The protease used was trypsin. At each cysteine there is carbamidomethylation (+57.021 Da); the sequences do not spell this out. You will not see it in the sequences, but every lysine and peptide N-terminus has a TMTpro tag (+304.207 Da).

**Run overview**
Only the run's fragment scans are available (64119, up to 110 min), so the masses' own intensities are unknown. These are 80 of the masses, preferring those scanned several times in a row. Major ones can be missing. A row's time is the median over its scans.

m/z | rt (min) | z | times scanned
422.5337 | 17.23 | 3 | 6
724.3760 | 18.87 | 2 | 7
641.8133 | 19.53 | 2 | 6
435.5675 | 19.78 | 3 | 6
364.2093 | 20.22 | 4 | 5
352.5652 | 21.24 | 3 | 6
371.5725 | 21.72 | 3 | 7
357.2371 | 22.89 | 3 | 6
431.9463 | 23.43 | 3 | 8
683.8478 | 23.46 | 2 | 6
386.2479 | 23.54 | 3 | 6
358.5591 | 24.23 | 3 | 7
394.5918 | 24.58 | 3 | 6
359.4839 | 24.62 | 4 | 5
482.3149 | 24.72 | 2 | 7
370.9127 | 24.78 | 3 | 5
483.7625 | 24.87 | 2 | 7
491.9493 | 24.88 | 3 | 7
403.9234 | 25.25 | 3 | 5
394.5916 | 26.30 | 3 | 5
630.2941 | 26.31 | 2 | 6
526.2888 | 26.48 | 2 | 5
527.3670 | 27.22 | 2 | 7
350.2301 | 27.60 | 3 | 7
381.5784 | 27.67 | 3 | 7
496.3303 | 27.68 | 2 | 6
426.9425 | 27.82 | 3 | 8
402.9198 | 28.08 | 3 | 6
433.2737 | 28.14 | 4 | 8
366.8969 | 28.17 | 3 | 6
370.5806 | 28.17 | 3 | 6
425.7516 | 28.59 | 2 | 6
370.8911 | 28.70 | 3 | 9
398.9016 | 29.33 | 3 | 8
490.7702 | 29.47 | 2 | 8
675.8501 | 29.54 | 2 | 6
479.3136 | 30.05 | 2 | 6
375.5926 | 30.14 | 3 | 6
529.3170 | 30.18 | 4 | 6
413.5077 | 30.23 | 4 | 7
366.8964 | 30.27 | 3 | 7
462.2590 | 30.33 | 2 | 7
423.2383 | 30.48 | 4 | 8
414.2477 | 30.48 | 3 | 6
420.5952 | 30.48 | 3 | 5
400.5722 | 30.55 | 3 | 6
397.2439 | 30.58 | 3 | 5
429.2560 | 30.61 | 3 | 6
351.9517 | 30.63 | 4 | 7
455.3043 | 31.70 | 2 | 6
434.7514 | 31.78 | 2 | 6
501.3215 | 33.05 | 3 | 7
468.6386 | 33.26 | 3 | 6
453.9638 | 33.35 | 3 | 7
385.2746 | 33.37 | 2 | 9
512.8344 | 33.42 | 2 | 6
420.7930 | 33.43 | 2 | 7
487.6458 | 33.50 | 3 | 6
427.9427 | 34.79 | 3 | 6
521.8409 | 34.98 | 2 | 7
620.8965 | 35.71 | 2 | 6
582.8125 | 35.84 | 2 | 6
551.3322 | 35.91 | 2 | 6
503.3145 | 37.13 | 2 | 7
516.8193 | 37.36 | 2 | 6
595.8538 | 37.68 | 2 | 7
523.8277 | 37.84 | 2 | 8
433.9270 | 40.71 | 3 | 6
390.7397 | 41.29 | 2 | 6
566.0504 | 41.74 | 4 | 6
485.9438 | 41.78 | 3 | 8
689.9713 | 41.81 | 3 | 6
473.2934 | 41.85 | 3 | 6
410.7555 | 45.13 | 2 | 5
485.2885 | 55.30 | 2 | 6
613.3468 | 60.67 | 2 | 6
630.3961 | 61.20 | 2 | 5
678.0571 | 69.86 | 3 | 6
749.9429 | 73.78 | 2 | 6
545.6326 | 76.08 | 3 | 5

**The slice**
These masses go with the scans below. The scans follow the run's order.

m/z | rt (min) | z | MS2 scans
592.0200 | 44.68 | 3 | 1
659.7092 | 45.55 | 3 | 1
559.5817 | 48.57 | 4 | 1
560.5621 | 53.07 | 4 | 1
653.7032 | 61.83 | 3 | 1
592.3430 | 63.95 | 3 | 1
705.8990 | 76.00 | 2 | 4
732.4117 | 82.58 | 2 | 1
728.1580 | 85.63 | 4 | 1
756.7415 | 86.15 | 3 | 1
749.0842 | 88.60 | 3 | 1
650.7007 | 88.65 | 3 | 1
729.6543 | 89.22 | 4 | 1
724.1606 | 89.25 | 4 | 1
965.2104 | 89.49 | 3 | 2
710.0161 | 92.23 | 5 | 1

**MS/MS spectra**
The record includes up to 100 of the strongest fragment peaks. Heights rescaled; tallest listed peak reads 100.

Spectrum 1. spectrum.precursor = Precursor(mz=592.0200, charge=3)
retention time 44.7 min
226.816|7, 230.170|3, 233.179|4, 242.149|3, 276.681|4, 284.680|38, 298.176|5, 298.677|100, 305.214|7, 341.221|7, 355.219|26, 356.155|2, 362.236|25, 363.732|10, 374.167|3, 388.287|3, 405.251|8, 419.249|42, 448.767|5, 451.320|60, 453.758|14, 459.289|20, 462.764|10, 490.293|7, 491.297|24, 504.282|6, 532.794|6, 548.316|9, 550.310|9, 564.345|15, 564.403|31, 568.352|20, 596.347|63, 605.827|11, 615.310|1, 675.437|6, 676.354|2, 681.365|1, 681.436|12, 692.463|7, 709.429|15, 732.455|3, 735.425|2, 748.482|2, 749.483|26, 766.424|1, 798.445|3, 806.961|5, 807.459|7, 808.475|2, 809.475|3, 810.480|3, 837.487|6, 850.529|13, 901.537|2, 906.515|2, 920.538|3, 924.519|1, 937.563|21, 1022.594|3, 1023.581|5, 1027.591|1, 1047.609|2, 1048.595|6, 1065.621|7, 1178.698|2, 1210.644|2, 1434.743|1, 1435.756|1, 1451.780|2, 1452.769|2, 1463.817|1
Peptide matches: {"GPHIQSTGQIK": "99%"}
Labelled peaks: int(IQ) 242.149; b(3)(2+) 298.677; tag ion 305.214; b(4)(2+) 355.219; b(1) 362.236; int(QSTG) 374.167; b(5)(2+) 419.249; y(1) 451.320; b(6)-H2O(2+) 453.758; b(2) 459.289; b(6)(2+) 462.764; b(7)-H2O(2+) 504.282; b(8)-H2O(2+) 532.794; y(2) 564.403; a(3) 568.352; b(3) 596.347; b(9)(2+) 605.827; y(3)-NH3 675.437; a(4) 681.436; y(3) 692.463; b(4) 709.429; y(4)-NH3 732.455; y(4) 749.483; b(5) 837.487; y(5) 850.529; b(6)-H2O 906.515; y(6)-NH3 920.538; b(6) 924.519; y(6) 937.563; y(7)-H2O 1047.609; y(7)-NH3 1048.595; y(7) 1065.621; y(8) 1178.698; b(9) 1210.644

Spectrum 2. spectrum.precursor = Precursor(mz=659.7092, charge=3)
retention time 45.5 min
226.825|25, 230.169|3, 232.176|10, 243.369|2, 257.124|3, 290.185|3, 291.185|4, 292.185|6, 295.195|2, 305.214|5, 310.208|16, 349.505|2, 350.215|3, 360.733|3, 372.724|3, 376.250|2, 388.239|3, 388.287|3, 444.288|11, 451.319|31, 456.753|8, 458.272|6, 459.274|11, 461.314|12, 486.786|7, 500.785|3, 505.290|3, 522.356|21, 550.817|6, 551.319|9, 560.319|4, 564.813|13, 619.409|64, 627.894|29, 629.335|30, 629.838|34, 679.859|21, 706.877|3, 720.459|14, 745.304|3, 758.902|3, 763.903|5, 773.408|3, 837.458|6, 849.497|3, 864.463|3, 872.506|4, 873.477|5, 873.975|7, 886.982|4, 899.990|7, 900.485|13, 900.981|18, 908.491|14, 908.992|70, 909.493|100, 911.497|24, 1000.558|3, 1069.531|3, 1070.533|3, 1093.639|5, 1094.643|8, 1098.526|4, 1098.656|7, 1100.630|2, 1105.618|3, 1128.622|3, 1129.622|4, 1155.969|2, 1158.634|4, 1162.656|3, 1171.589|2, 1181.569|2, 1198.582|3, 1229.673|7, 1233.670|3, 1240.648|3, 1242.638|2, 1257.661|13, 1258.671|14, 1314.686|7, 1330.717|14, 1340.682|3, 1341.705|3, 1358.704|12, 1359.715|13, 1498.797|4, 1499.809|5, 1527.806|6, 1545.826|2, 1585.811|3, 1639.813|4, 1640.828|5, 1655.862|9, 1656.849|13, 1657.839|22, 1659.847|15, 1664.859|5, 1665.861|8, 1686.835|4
Peptide matches: {"RPWQGAQETPAK": "99%"}
Labelled peaks: int(QGA) 257.124; tag ion 305.214; y(3)(2+) 310.208; y(4)(2+) 360.733; b(3)(2+) 372.724; y(1) 451.319; b(5)-NH3(2+) 456.753; b(1) 461.314; b(6)(2+) 500.785; y(2) 522.356; b(7)(2+) 564.813; y(3) 619.409; b(8)(2+) 629.335; b(8)(2+)+i 629.838; b(9)(2+) 679.859; y(4) 720.459; y(11)(2+) 758.902; b(11)(2+) 763.903; y(5) 849.497; b(4) 872.506; b(6) 1000.558; a(7) 1100.630; y(8) 1105.618; b(7) 1128.622; b(7)+i 1129.622; a(8) 1229.673; y(9) 1233.670; b(8)-NH3 1240.648; b(8) 1257.661; b(8)+i 1258.671; a(9) 1330.717; b(9) 1358.704; b(9)+i 1359.715; y(11)-H2O 1498.797; y(11)-H2O+i 1499.809

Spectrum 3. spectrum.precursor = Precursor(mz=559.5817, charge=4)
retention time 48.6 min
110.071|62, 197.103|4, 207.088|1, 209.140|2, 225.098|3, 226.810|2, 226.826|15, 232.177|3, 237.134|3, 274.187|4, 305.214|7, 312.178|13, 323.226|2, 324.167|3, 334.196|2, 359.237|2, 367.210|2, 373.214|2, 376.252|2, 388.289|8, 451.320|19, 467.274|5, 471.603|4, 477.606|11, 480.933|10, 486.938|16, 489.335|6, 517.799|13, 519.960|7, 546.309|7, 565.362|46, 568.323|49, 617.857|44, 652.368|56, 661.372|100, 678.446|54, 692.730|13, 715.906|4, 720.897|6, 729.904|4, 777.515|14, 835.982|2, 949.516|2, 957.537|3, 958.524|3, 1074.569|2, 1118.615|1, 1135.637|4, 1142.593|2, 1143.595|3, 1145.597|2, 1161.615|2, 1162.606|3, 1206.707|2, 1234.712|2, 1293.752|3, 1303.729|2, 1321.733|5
Peptide matches: {"RANVSTTTVSHVINK": "99%"}
Labelled peaks: imm(H) 110.071; int(SH-CO) 197.103; int(SH-H2O) 207.088; int(HV-CO) 209.140; int(SH) 225.098; int(HV) 237.134; tag ion 305.214; int(VSH) 324.167; y(1) 451.320; b(6)(2+) 467.274; b(11)(3+) 486.938; b(7)(2+) 517.799; b(12)(3+) 519.960; y(2) 565.362; b(8)(2+) 568.323; b(9)(2+) 617.857; b(10)-H2O(2+) 652.368; b(10)(2+) 661.372; y(3) 678.446; b(11)-H2O(2+) 720.897; b(11)(2+) 729.904; y(4) 777.515; b(13)(2+) 835.982; b(8)-NH3 1118.615; b(8) 1135.637; a(9) 1206.707; b(9) 1234.712; a(10) 1293.752; b(10)-H2O 1303.729; b(10) 1321.733

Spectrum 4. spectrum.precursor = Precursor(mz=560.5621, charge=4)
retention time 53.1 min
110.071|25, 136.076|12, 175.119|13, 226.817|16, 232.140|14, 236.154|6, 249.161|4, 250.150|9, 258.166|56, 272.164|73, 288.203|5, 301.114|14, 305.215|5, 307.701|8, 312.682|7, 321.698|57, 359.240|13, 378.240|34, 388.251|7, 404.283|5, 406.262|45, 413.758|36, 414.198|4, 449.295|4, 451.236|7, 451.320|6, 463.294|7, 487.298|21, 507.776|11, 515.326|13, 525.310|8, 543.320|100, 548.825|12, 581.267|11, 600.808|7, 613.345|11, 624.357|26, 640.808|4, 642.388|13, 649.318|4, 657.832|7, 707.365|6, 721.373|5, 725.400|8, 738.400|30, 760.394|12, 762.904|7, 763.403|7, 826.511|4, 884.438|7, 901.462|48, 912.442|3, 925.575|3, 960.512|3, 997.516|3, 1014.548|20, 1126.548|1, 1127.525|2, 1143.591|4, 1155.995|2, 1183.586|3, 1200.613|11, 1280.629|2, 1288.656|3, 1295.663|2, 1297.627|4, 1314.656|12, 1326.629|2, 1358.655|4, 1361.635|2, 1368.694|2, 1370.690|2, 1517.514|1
Peptide matches: {"THVLAVNGEIYNHQALR": "99%"}
Labelled peaks: imm(H) 110.071; imm(Y) 136.076; y(1) 175.119; b(2)(2+) 272.164; y(2) 288.203; int(NGE) 301.114; tag ion 305.215; y(5)(2+) 312.682; b(3)(2+) 321.698; y(3) 359.240; b(4)(2+) 378.240; b(1) 406.262; b(5)(2+) 413.758; int(NGEI) 414.198; y(7)(2+) 451.236; b(6)(2+) 463.294; y(4) 487.298; y(8)(2+) 507.776; a(2) 515.326; b(2)-H2O 525.310; b(2) 543.320; b(8)(2+) 548.825; y(10)(2+) 600.808; b(9)(2+) 613.345; y(5) 624.357; b(3) 642.388; y(11)-NH3(2+) 649.318; y(11)(2+) 657.832; y(12)(2+) 707.365; y(6)-NH3 721.373; y(6) 738.400; b(5) 826.511; y(7)-NH3 884.438; y(7) 901.462; b(6) 925.575; y(8)-NH3 997.516; y(8) 1014.548; y(9) 1143.591; y(10)-NH3 1183.586; y(10) 1200.613; y(11)-NH3 1297.627; y(11) 1314.656

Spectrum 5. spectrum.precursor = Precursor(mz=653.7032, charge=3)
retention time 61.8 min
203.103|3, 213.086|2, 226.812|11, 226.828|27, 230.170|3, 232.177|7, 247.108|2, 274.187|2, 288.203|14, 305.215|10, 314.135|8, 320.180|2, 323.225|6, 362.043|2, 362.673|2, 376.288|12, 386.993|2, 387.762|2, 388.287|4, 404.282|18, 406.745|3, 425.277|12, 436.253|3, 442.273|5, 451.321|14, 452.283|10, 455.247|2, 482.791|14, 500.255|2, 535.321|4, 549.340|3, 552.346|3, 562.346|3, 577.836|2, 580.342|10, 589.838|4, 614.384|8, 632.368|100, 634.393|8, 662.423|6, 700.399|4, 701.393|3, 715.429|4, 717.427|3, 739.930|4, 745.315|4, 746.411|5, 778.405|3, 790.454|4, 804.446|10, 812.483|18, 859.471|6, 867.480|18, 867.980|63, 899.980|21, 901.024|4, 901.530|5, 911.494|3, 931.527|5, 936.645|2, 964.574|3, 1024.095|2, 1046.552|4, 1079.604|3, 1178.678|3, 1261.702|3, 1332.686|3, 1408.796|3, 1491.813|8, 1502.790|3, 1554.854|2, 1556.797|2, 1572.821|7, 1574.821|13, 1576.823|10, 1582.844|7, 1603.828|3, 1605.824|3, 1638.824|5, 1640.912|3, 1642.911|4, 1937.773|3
Peptide matches: {"VMVM[+15.9949]VDDKELR": "90%"}
Labelled peaks: y(2) 288.203; tag ion 305.215; a(1) 376.288; b(1) 404.282; y(4)(2+) 425.277; y(5)(2+) 482.791; b(2) 535.321; y(7)(2+) 589.838; p-CH4SO(3+) 632.368; b(3) 634.393; b(4)-CH4SO 717.427; y(10)-CH4SO(2+) 746.411; y(10)(2+) 778.405; b(6)-CH4SO 931.527; y(5) 964.574; b(7)-CH4SO 1046.552; y(6) 1079.604; y(7) 1178.678; y(8)-CH4SO 1261.702; y(10)-CH4SO 1491.813

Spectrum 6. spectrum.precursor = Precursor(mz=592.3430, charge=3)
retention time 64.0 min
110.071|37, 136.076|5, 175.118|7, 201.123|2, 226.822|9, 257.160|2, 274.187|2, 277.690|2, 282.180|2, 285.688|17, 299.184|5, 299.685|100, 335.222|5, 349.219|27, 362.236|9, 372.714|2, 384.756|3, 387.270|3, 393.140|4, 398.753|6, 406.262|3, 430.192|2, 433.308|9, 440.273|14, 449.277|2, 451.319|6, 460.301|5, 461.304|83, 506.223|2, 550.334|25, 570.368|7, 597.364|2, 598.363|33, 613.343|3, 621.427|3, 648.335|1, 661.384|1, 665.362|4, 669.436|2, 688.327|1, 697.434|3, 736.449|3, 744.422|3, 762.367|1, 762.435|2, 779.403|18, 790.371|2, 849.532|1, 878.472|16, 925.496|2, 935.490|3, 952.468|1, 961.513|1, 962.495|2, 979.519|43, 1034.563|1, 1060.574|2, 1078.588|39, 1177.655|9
Peptide matches: {"GVHVVTVNDYLVR": "99%"}
Labelled peaks: imm(H) 110.071; imm(Y) 136.076; y(1) 175.118; int(VT) 201.123; y(2)-NH3 257.160; y(2) 274.187; b(3)(2+) 299.685; b(4)(2+) 349.219; b(1) 362.236; y(3) 387.270; int(NDY) 393.140; b(5)(2+) 398.753; int(TVND) 430.192; a(2) 433.308; b(6)-H2O(2+) 440.273; b(6)(2+) 449.277; b(2) 461.304; int(NDYL) 506.223; y(4) 550.334; a(3) 570.368; b(3) 598.363; b(9)(2+) 613.343; y(5)-NH3 648.335; y(5) 665.362; a(4) 669.436; b(4) 697.434; y(6) 779.403; y(7) 878.472; y(8)-H2O 961.513; y(8)-NH3 962.495; y(8) 979.519; y(9)-H2O 1060.574; y(9) 1078.588; y(10) 1177.655

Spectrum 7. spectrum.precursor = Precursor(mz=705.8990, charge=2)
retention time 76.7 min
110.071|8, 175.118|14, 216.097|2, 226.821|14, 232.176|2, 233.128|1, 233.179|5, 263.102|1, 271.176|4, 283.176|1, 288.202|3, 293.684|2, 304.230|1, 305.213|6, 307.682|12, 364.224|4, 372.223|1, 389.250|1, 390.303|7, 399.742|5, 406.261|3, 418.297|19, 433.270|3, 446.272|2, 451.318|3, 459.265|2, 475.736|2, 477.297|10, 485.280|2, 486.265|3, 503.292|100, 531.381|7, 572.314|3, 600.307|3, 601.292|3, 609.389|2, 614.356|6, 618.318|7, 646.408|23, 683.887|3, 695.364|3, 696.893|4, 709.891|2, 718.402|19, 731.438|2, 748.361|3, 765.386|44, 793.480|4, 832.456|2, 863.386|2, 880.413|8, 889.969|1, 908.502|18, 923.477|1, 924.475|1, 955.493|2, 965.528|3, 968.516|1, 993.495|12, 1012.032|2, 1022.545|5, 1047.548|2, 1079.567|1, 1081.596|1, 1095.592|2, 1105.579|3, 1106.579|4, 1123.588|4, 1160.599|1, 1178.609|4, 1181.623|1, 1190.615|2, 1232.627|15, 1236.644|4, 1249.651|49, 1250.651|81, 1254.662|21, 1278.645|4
Peptide matches: {"LIDFN[+0.9840]GGTLR": "99%"}
Labelled peaks: y(1) 175.118; int(GGT) 216.097; int(DF) 263.102; y(2)-NH3 271.176; y(2) 288.202; tag ion 305.213; y(3)-NH3 372.223; y(3) 389.250; a(1) 390.303; b(1) 418.297; y(4) 446.272; y(5)-H2O 485.280; y(5)-NH3 486.265; y(5) 503.292; b(2) 531.381; y(6)-H2O 600.307; y(6)-NH3 601.292; y(6) 618.318; b(3) 646.408; p-H2O(2+) 696.893; y(7)-NH3 748.361; y(7) 765.386; b(4) 793.480; y(8)-NH3 863.386; y(8) 880.413; b(5) 908.502; b(6) 965.528; y(9) 993.495; b(7) 1022.545; a(8) 1095.592; b(8)-H2O 1105.579; b(8)-H2O+i 1106.579; b(8) 1123.588

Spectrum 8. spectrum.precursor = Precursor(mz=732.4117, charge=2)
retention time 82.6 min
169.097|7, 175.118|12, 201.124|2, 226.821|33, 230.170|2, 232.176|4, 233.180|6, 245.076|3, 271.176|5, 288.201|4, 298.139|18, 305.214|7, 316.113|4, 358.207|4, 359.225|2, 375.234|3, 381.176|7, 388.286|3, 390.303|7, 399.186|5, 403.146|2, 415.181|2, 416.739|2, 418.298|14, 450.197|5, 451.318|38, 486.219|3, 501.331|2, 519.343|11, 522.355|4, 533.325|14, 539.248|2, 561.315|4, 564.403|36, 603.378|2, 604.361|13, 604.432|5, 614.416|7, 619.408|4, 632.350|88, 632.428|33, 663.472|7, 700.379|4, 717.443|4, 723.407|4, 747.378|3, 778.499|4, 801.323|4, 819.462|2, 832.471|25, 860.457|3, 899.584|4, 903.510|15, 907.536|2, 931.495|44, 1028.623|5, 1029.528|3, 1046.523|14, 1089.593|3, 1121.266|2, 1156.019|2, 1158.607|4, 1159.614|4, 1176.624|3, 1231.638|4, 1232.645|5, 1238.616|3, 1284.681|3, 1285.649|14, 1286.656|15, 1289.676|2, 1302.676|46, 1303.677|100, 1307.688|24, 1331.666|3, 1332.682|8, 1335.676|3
Peptide matches: {"LDAIDAWSIR": "99%"}
Labelled peaks: y(1) 175.118; y(2)-NH3 271.176; y(2) 288.201; tag ion 305.214; y(3)-NH3 358.207; y(3) 375.234; a(1) 390.303; int(DAID) 415.181; b(1) 418.298; b(2) 533.325; y(4) 561.315; b(3) 604.361; y(5) 632.350; b(4) 717.443; p-H2O(2+) 723.407; y(6) 747.378; b(5) 832.471; y(7) 860.457; b(6) 903.510; y(8) 931.495; y(9) 1046.523; b(7) 1089.593; b(8)-H2O 1158.607; b(8)-H2O+i 1159.614; b(8) 1176.624

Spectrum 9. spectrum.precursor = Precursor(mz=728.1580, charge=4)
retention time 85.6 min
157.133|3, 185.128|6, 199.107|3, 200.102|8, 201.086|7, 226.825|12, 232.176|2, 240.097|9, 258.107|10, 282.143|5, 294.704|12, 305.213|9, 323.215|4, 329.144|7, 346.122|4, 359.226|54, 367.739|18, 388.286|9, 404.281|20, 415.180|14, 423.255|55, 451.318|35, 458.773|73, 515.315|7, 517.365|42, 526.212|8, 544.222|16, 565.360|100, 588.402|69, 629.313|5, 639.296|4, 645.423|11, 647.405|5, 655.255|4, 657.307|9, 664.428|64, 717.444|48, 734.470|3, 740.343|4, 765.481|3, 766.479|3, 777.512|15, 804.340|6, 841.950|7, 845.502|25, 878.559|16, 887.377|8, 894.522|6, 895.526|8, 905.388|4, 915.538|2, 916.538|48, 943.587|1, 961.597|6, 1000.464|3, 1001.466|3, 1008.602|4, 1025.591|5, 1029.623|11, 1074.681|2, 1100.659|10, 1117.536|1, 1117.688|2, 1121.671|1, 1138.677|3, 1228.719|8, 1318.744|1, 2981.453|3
Peptide matches: {"VLAEQALAQPTTDELM[+15.9949]TLVNK": "99%"}
Labelled peaks: int(LA-CO) 157.133; int(LA) 185.128; int(PT) 199.107; int(QA) 200.102; int(AE) 201.086; int(EQ-H2O) 240.097; int(EQ) 258.107; tag ion 305.213; int(AEQ) 329.144; int(TDE) 346.122; b(1) 404.281; int(PTTD) 415.180; y(1) 451.318; b(2) 517.365; int(PTTDE) 544.222; y(2) 565.360; b(3) 588.402; y(3)-NH3 647.405; int(PTTDEL) 657.307; y(3) 664.428; b(4) 717.444; y(4) 777.512; b(5) 845.502; y(5) 878.559; b(6) 916.538; y(6)-CH4SO 961.597; y(6) 1025.591; b(7) 1029.623; y(7)-CH4SO 1074.681; b(8) 1100.659; y(7) 1138.677; b(9) 1228.719; y(9)-CH4SO 1318.744

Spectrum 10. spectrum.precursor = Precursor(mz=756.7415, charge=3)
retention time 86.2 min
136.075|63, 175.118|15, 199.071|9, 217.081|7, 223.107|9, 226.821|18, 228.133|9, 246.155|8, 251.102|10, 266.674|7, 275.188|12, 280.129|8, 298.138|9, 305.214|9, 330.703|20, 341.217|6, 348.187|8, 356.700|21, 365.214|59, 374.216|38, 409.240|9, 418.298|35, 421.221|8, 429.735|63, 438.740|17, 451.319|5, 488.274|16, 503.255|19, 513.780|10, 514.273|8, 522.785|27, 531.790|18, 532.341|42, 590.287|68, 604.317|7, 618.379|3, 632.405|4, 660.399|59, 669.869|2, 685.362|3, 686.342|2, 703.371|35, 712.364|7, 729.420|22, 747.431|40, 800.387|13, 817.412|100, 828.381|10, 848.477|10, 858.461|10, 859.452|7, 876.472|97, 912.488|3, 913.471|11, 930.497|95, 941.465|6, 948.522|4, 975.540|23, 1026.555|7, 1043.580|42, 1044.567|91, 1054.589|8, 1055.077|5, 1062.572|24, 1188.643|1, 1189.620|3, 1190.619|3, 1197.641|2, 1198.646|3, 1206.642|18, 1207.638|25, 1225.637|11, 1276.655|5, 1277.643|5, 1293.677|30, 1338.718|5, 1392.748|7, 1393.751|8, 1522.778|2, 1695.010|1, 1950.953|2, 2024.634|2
Peptide matches: {"LNQSEVSYLLNLSEQAR": "99%"}
Labelled peaks: imm(Y) 136.075; y(1) 175.118; int(SE-H2O) 199.071; int(SE) 217.081; int(SY-CO) 223.107; int(LN) 228.133; y(2) 246.155; int(SY) 251.102; tag ion 305.214; int(LLN) 341.217; y(3) 374.216; b(1) 418.298; y(4) 503.255; y(9)-NH3(2+) 513.780; b(2) 532.341; y(5) 590.287; a(3) 632.405; b(3) 660.399; y(6)-H2O 685.362; y(6)-NH3 686.342; y(6) 703.371; b(4)-H2O 729.420; b(4) 747.431; y(7)-NH3 800.387; y(7) 817.412; a(5) 848.477; b(5)-H2O 858.461; b(5)-NH3 859.452; b(5) 876.472; y(8)-H2O 912.488; y(8)-NH3 913.471; y(8) 930.497; b(6) 975.540; y(9)-NH3 1026.555; y(9) 1043.580; b(7)-H2O 1044.567; b(7) 1062.572; y(10)-H2O 1188.643; y(10)-NH3 1189.620; y(10)-NH3+i 1190.619; a(8) 1197.641; a(8)+i 1198.646; y(10) 1206.642; y(10)+i 1207.638; b(8) 1225.637; y(11)-NH3 1276.655; y(11) 1293.677; b(9) 1338.718; y(12) 1392.748; y(12)+i 1393.751

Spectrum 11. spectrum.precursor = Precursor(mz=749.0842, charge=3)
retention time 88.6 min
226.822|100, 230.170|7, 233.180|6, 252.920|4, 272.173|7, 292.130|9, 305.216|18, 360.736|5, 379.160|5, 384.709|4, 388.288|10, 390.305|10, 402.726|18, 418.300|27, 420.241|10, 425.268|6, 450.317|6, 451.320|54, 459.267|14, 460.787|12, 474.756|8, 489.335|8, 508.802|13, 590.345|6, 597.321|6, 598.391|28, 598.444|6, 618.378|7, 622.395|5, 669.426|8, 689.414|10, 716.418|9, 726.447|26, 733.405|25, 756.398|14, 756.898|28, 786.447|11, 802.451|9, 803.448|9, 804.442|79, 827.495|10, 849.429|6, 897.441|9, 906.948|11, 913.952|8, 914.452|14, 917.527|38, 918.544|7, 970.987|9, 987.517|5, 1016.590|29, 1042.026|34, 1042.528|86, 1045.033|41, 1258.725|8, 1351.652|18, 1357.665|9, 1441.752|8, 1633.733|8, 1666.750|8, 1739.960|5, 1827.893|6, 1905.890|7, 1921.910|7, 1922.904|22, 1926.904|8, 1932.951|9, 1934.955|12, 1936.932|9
Peptide matches: {"DLGVDLVLECTGAFK": "99%"}
Labelled peaks: tag ion 305.216; b(1) 420.241; y(1) 451.320; b(3) 590.345; y(2) 598.391; y(3) 669.426; b(4) 689.414; y(4) 726.447; b(5) 804.442; y(5) 827.495; b(6) 917.527; y(6) 987.517; b(7) 1016.590; b(9) 1258.725

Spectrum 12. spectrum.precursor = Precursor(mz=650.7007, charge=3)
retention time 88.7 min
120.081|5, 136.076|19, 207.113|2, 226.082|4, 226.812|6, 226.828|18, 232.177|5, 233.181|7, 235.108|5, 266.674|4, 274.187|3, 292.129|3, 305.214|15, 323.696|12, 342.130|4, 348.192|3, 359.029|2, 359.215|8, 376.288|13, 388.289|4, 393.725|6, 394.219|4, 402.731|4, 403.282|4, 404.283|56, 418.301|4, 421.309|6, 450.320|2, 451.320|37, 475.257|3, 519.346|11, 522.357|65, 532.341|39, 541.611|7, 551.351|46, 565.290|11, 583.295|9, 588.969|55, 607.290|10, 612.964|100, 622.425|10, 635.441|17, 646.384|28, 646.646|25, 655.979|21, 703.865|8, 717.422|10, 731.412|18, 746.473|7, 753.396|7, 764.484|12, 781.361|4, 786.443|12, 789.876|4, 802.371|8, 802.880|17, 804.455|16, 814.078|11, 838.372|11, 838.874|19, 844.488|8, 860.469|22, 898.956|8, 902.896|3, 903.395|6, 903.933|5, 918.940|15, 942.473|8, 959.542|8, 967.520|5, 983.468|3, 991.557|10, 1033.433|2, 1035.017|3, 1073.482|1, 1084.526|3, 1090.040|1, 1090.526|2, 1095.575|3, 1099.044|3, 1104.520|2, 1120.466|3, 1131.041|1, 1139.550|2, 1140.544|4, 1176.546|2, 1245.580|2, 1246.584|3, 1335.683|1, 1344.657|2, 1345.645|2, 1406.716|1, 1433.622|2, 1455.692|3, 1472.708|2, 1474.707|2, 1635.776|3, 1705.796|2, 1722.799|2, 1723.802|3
Peptide matches: {"LTPN[+0.9840]EVFLSIQEVR": "50%"}
Labelled peaks: imm(F) 120.081; y(2) 274.187; tag ion 305.214; b(1) 418.301; b(2) 519.346; y(7) 844.488; b(5) 860.469; b(6) 959.542; y(8) 991.557

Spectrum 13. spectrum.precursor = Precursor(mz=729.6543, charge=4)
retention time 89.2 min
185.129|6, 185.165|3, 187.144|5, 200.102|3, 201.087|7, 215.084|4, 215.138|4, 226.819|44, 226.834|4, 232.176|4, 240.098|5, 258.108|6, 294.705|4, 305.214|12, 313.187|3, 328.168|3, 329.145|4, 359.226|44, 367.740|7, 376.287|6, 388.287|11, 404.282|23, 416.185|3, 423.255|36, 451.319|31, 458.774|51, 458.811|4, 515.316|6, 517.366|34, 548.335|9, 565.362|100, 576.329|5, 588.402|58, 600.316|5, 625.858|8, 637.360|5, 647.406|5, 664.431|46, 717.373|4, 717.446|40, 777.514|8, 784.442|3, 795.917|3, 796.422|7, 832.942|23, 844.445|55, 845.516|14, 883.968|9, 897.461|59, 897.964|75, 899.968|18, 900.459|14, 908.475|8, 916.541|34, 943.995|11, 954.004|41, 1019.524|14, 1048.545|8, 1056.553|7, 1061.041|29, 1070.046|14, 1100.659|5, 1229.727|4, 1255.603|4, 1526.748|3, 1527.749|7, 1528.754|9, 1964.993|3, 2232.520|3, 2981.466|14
Compared with scan 9, this peptide measures about 5.99 Da heavier. Recurring here: scan 9's b(3), b(4), b(6), b(8), y(1), y(2), y(3) and y(4).
Peptide matches: {"VLAEQALAQPTTDELMTLVNK with a sodium ion in place of a proton (+21.982 Da) (unlocalised)": "90%"}
Labelled peaks: int(LA) 185.129; int(TL-CO) 187.144; int(QA) 200.102; int(AE) 201.087; int(TL) 215.138; int(EQ-H2O) 240.098; int(EQ) 258.108; tag ion 305.214; int(QAL) 313.187; int(AEQ) 329.145; a(1) 376.287; b(1) 404.282; y(1) 451.319; b(2) 517.366; y(2)-NH3 548.335; y(2) 565.362; b(3) 588.402; y(3)-NH3 647.406; y(3) 664.431; b(4) 717.446; y(4) 777.514; y(11)(2+) 795.917; y(12)(2+) 844.445; y(13)-NH3(2+) 899.968; y(13)(2+) 908.475; b(6) 916.541; y(14)(2+) 943.995; b(8) 1100.659

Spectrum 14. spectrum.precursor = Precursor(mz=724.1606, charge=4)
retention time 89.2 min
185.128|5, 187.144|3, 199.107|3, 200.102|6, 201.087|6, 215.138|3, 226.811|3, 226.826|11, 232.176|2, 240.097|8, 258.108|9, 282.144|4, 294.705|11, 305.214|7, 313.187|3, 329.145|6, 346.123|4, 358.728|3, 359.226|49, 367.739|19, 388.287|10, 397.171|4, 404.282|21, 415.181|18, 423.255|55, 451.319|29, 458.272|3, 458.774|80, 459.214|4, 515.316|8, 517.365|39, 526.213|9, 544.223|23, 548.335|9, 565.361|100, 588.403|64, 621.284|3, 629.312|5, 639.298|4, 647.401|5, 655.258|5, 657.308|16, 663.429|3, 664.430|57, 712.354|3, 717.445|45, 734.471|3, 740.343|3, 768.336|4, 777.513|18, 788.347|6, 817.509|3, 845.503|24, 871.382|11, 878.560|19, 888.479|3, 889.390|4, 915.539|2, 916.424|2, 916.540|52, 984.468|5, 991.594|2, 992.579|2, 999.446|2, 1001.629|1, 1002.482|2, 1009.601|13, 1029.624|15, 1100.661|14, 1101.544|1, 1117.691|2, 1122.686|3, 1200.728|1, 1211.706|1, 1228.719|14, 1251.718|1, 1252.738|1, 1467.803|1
Against scan 9, the neutral mass is about 15.99 Da lighter. The peaks in common include scan 9's b(7), b(8), b(9), y(1), y(2), y(3), y(4) and y(5). Shifted by that mass: scan 9's y(6) to 1009.601, y(7) to 1122.686.
Peptide matches: {"VLAEQALAQPTTDELMTLVNK": "99%"}
Labelled peaks: int(LA) 185.128; int(TL-CO) 187.144; int(PT) 199.107; int(QA) 200.102; int(AE) 201.087; int(TL) 215.138; int(EQ-H2O) 240.097; int(EQ) 258.108; tag ion 305.214; int(QAL) 313.187; int(AEQ) 329.145; int(TDE) 346.123; b(1) 404.282; int(PTTD) 415.181; y(1) 451.319; b(2) 517.365; int(PTTDE) 544.223; y(2)-NH3 548.335; y(2) 565.361; b(3) 588.403; y(3)-NH3 647.401; int(PTTDEL) 657.308; y(3) 664.430; b(4) 717.445; y(4) 777.513; a(5) 817.509; b(5) 845.503; y(5) 878.560; y(13)-H2O(2+) 888.479; b(6) 916.540; y(6)-H2O 991.594; y(6)-NH3 992.579; a(7) 1001.629; y(6) 1009.601; b(7) 1029.624; b(8) 1100.661; y(7) 1122.686; a(9) 1200.728; b(9) 1228.719; y(8) 1251.718; y(10) 1467.803

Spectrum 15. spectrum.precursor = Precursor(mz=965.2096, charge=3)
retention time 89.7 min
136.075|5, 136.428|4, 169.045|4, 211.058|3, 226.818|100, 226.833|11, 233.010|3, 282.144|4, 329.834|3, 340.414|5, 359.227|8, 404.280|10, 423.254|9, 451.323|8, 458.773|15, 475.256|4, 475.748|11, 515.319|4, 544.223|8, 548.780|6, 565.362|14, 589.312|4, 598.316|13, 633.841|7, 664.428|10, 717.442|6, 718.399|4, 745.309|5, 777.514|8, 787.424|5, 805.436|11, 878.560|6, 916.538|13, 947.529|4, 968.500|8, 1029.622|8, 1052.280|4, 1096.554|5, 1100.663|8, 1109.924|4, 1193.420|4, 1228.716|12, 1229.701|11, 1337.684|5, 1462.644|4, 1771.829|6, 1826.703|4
Same neutral mass as scan 14, in a different charge state and at about the same time. The peaks in common include that scan's b(7), b(8), b(9), y(1), y(2), y(3), y(4) and y(5).
Peptide matches: {"VLAEQALAQPTTDELMTLVNK": "99%"}
Labelled peaks: b(1) 404.280; y(1) 451.323; int(PTTDE) 544.223; y(2) 565.362; y(3) 664.428; b(4) 717.442; y(4) 777.514; y(5) 878.560; b(6) 916.538; b(7) 1029.622; b(8) 1100.663; b(9) 1228.716

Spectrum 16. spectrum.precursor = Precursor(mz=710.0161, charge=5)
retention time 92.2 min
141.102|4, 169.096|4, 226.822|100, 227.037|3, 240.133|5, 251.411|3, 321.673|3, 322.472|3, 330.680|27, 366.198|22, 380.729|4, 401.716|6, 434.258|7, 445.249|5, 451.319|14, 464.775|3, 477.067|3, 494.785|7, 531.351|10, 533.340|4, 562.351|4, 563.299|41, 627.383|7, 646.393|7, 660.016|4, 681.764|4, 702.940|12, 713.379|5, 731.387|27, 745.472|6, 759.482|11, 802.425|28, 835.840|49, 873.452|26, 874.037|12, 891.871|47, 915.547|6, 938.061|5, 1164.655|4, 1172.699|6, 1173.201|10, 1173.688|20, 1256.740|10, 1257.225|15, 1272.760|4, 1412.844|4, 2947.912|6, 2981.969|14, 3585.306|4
Peptide matches: {"EEPAAAPAPTKEEVLLTEIRDLLK": "99%"}
Labelled peaks: int(PA-CO) 141.102; int(PA) 169.096; int(PAA) 240.133; b(1) 434.258; y(1) 451.319; y(6)(2+) 531.351; int(KE) 562.351; b(2) 563.299; y(8)(2+) 646.393; y(9)(2+) 702.940; b(4)-H2O 713.379; b(4) 731.387; y(10)(2+) 759.482; b(5) 802.425; y(16)(3+) 835.840; y(18)(3+) 891.871; y(19)(3+) 915.547; y(13)(2+) 938.061

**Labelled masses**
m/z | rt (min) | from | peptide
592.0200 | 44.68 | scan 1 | GPHIQSTGQIK
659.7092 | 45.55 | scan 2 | RPWQGAQETPAK
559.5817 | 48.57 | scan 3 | RANVSTTTVSHVINK
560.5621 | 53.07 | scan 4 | THVLAVNGEIYNHQALR
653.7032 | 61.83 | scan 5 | VMVM[+15.9949]VDDKELR
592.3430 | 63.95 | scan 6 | GVHVVTVNDYLVR
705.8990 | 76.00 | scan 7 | LIDFN[+0.9840]GGTLR
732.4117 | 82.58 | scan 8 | LDAIDAWSIR
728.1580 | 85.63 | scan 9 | VLAEQALAQPTTDELM[+15.9949]TLVNK
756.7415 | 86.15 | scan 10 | LNQSEVSYLLNLSEQAR
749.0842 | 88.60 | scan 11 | DLGVDLVLECTGAFK
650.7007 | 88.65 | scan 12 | LTPN[+0.9840]EVFLSIQEVR (only a guess)
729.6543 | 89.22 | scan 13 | VLAEQALAQPTTDELMTLVNK and a sodium ion in place of a proton (+21.982 Da), position not fixed by the fragments
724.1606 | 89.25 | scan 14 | VLAEQALAQPTTDELMTLVNK
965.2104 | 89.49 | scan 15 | VLAEQALAQPTTDELMTLVNK
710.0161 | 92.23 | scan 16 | EEPAAAPAPTKEEVLLTEIRDLLK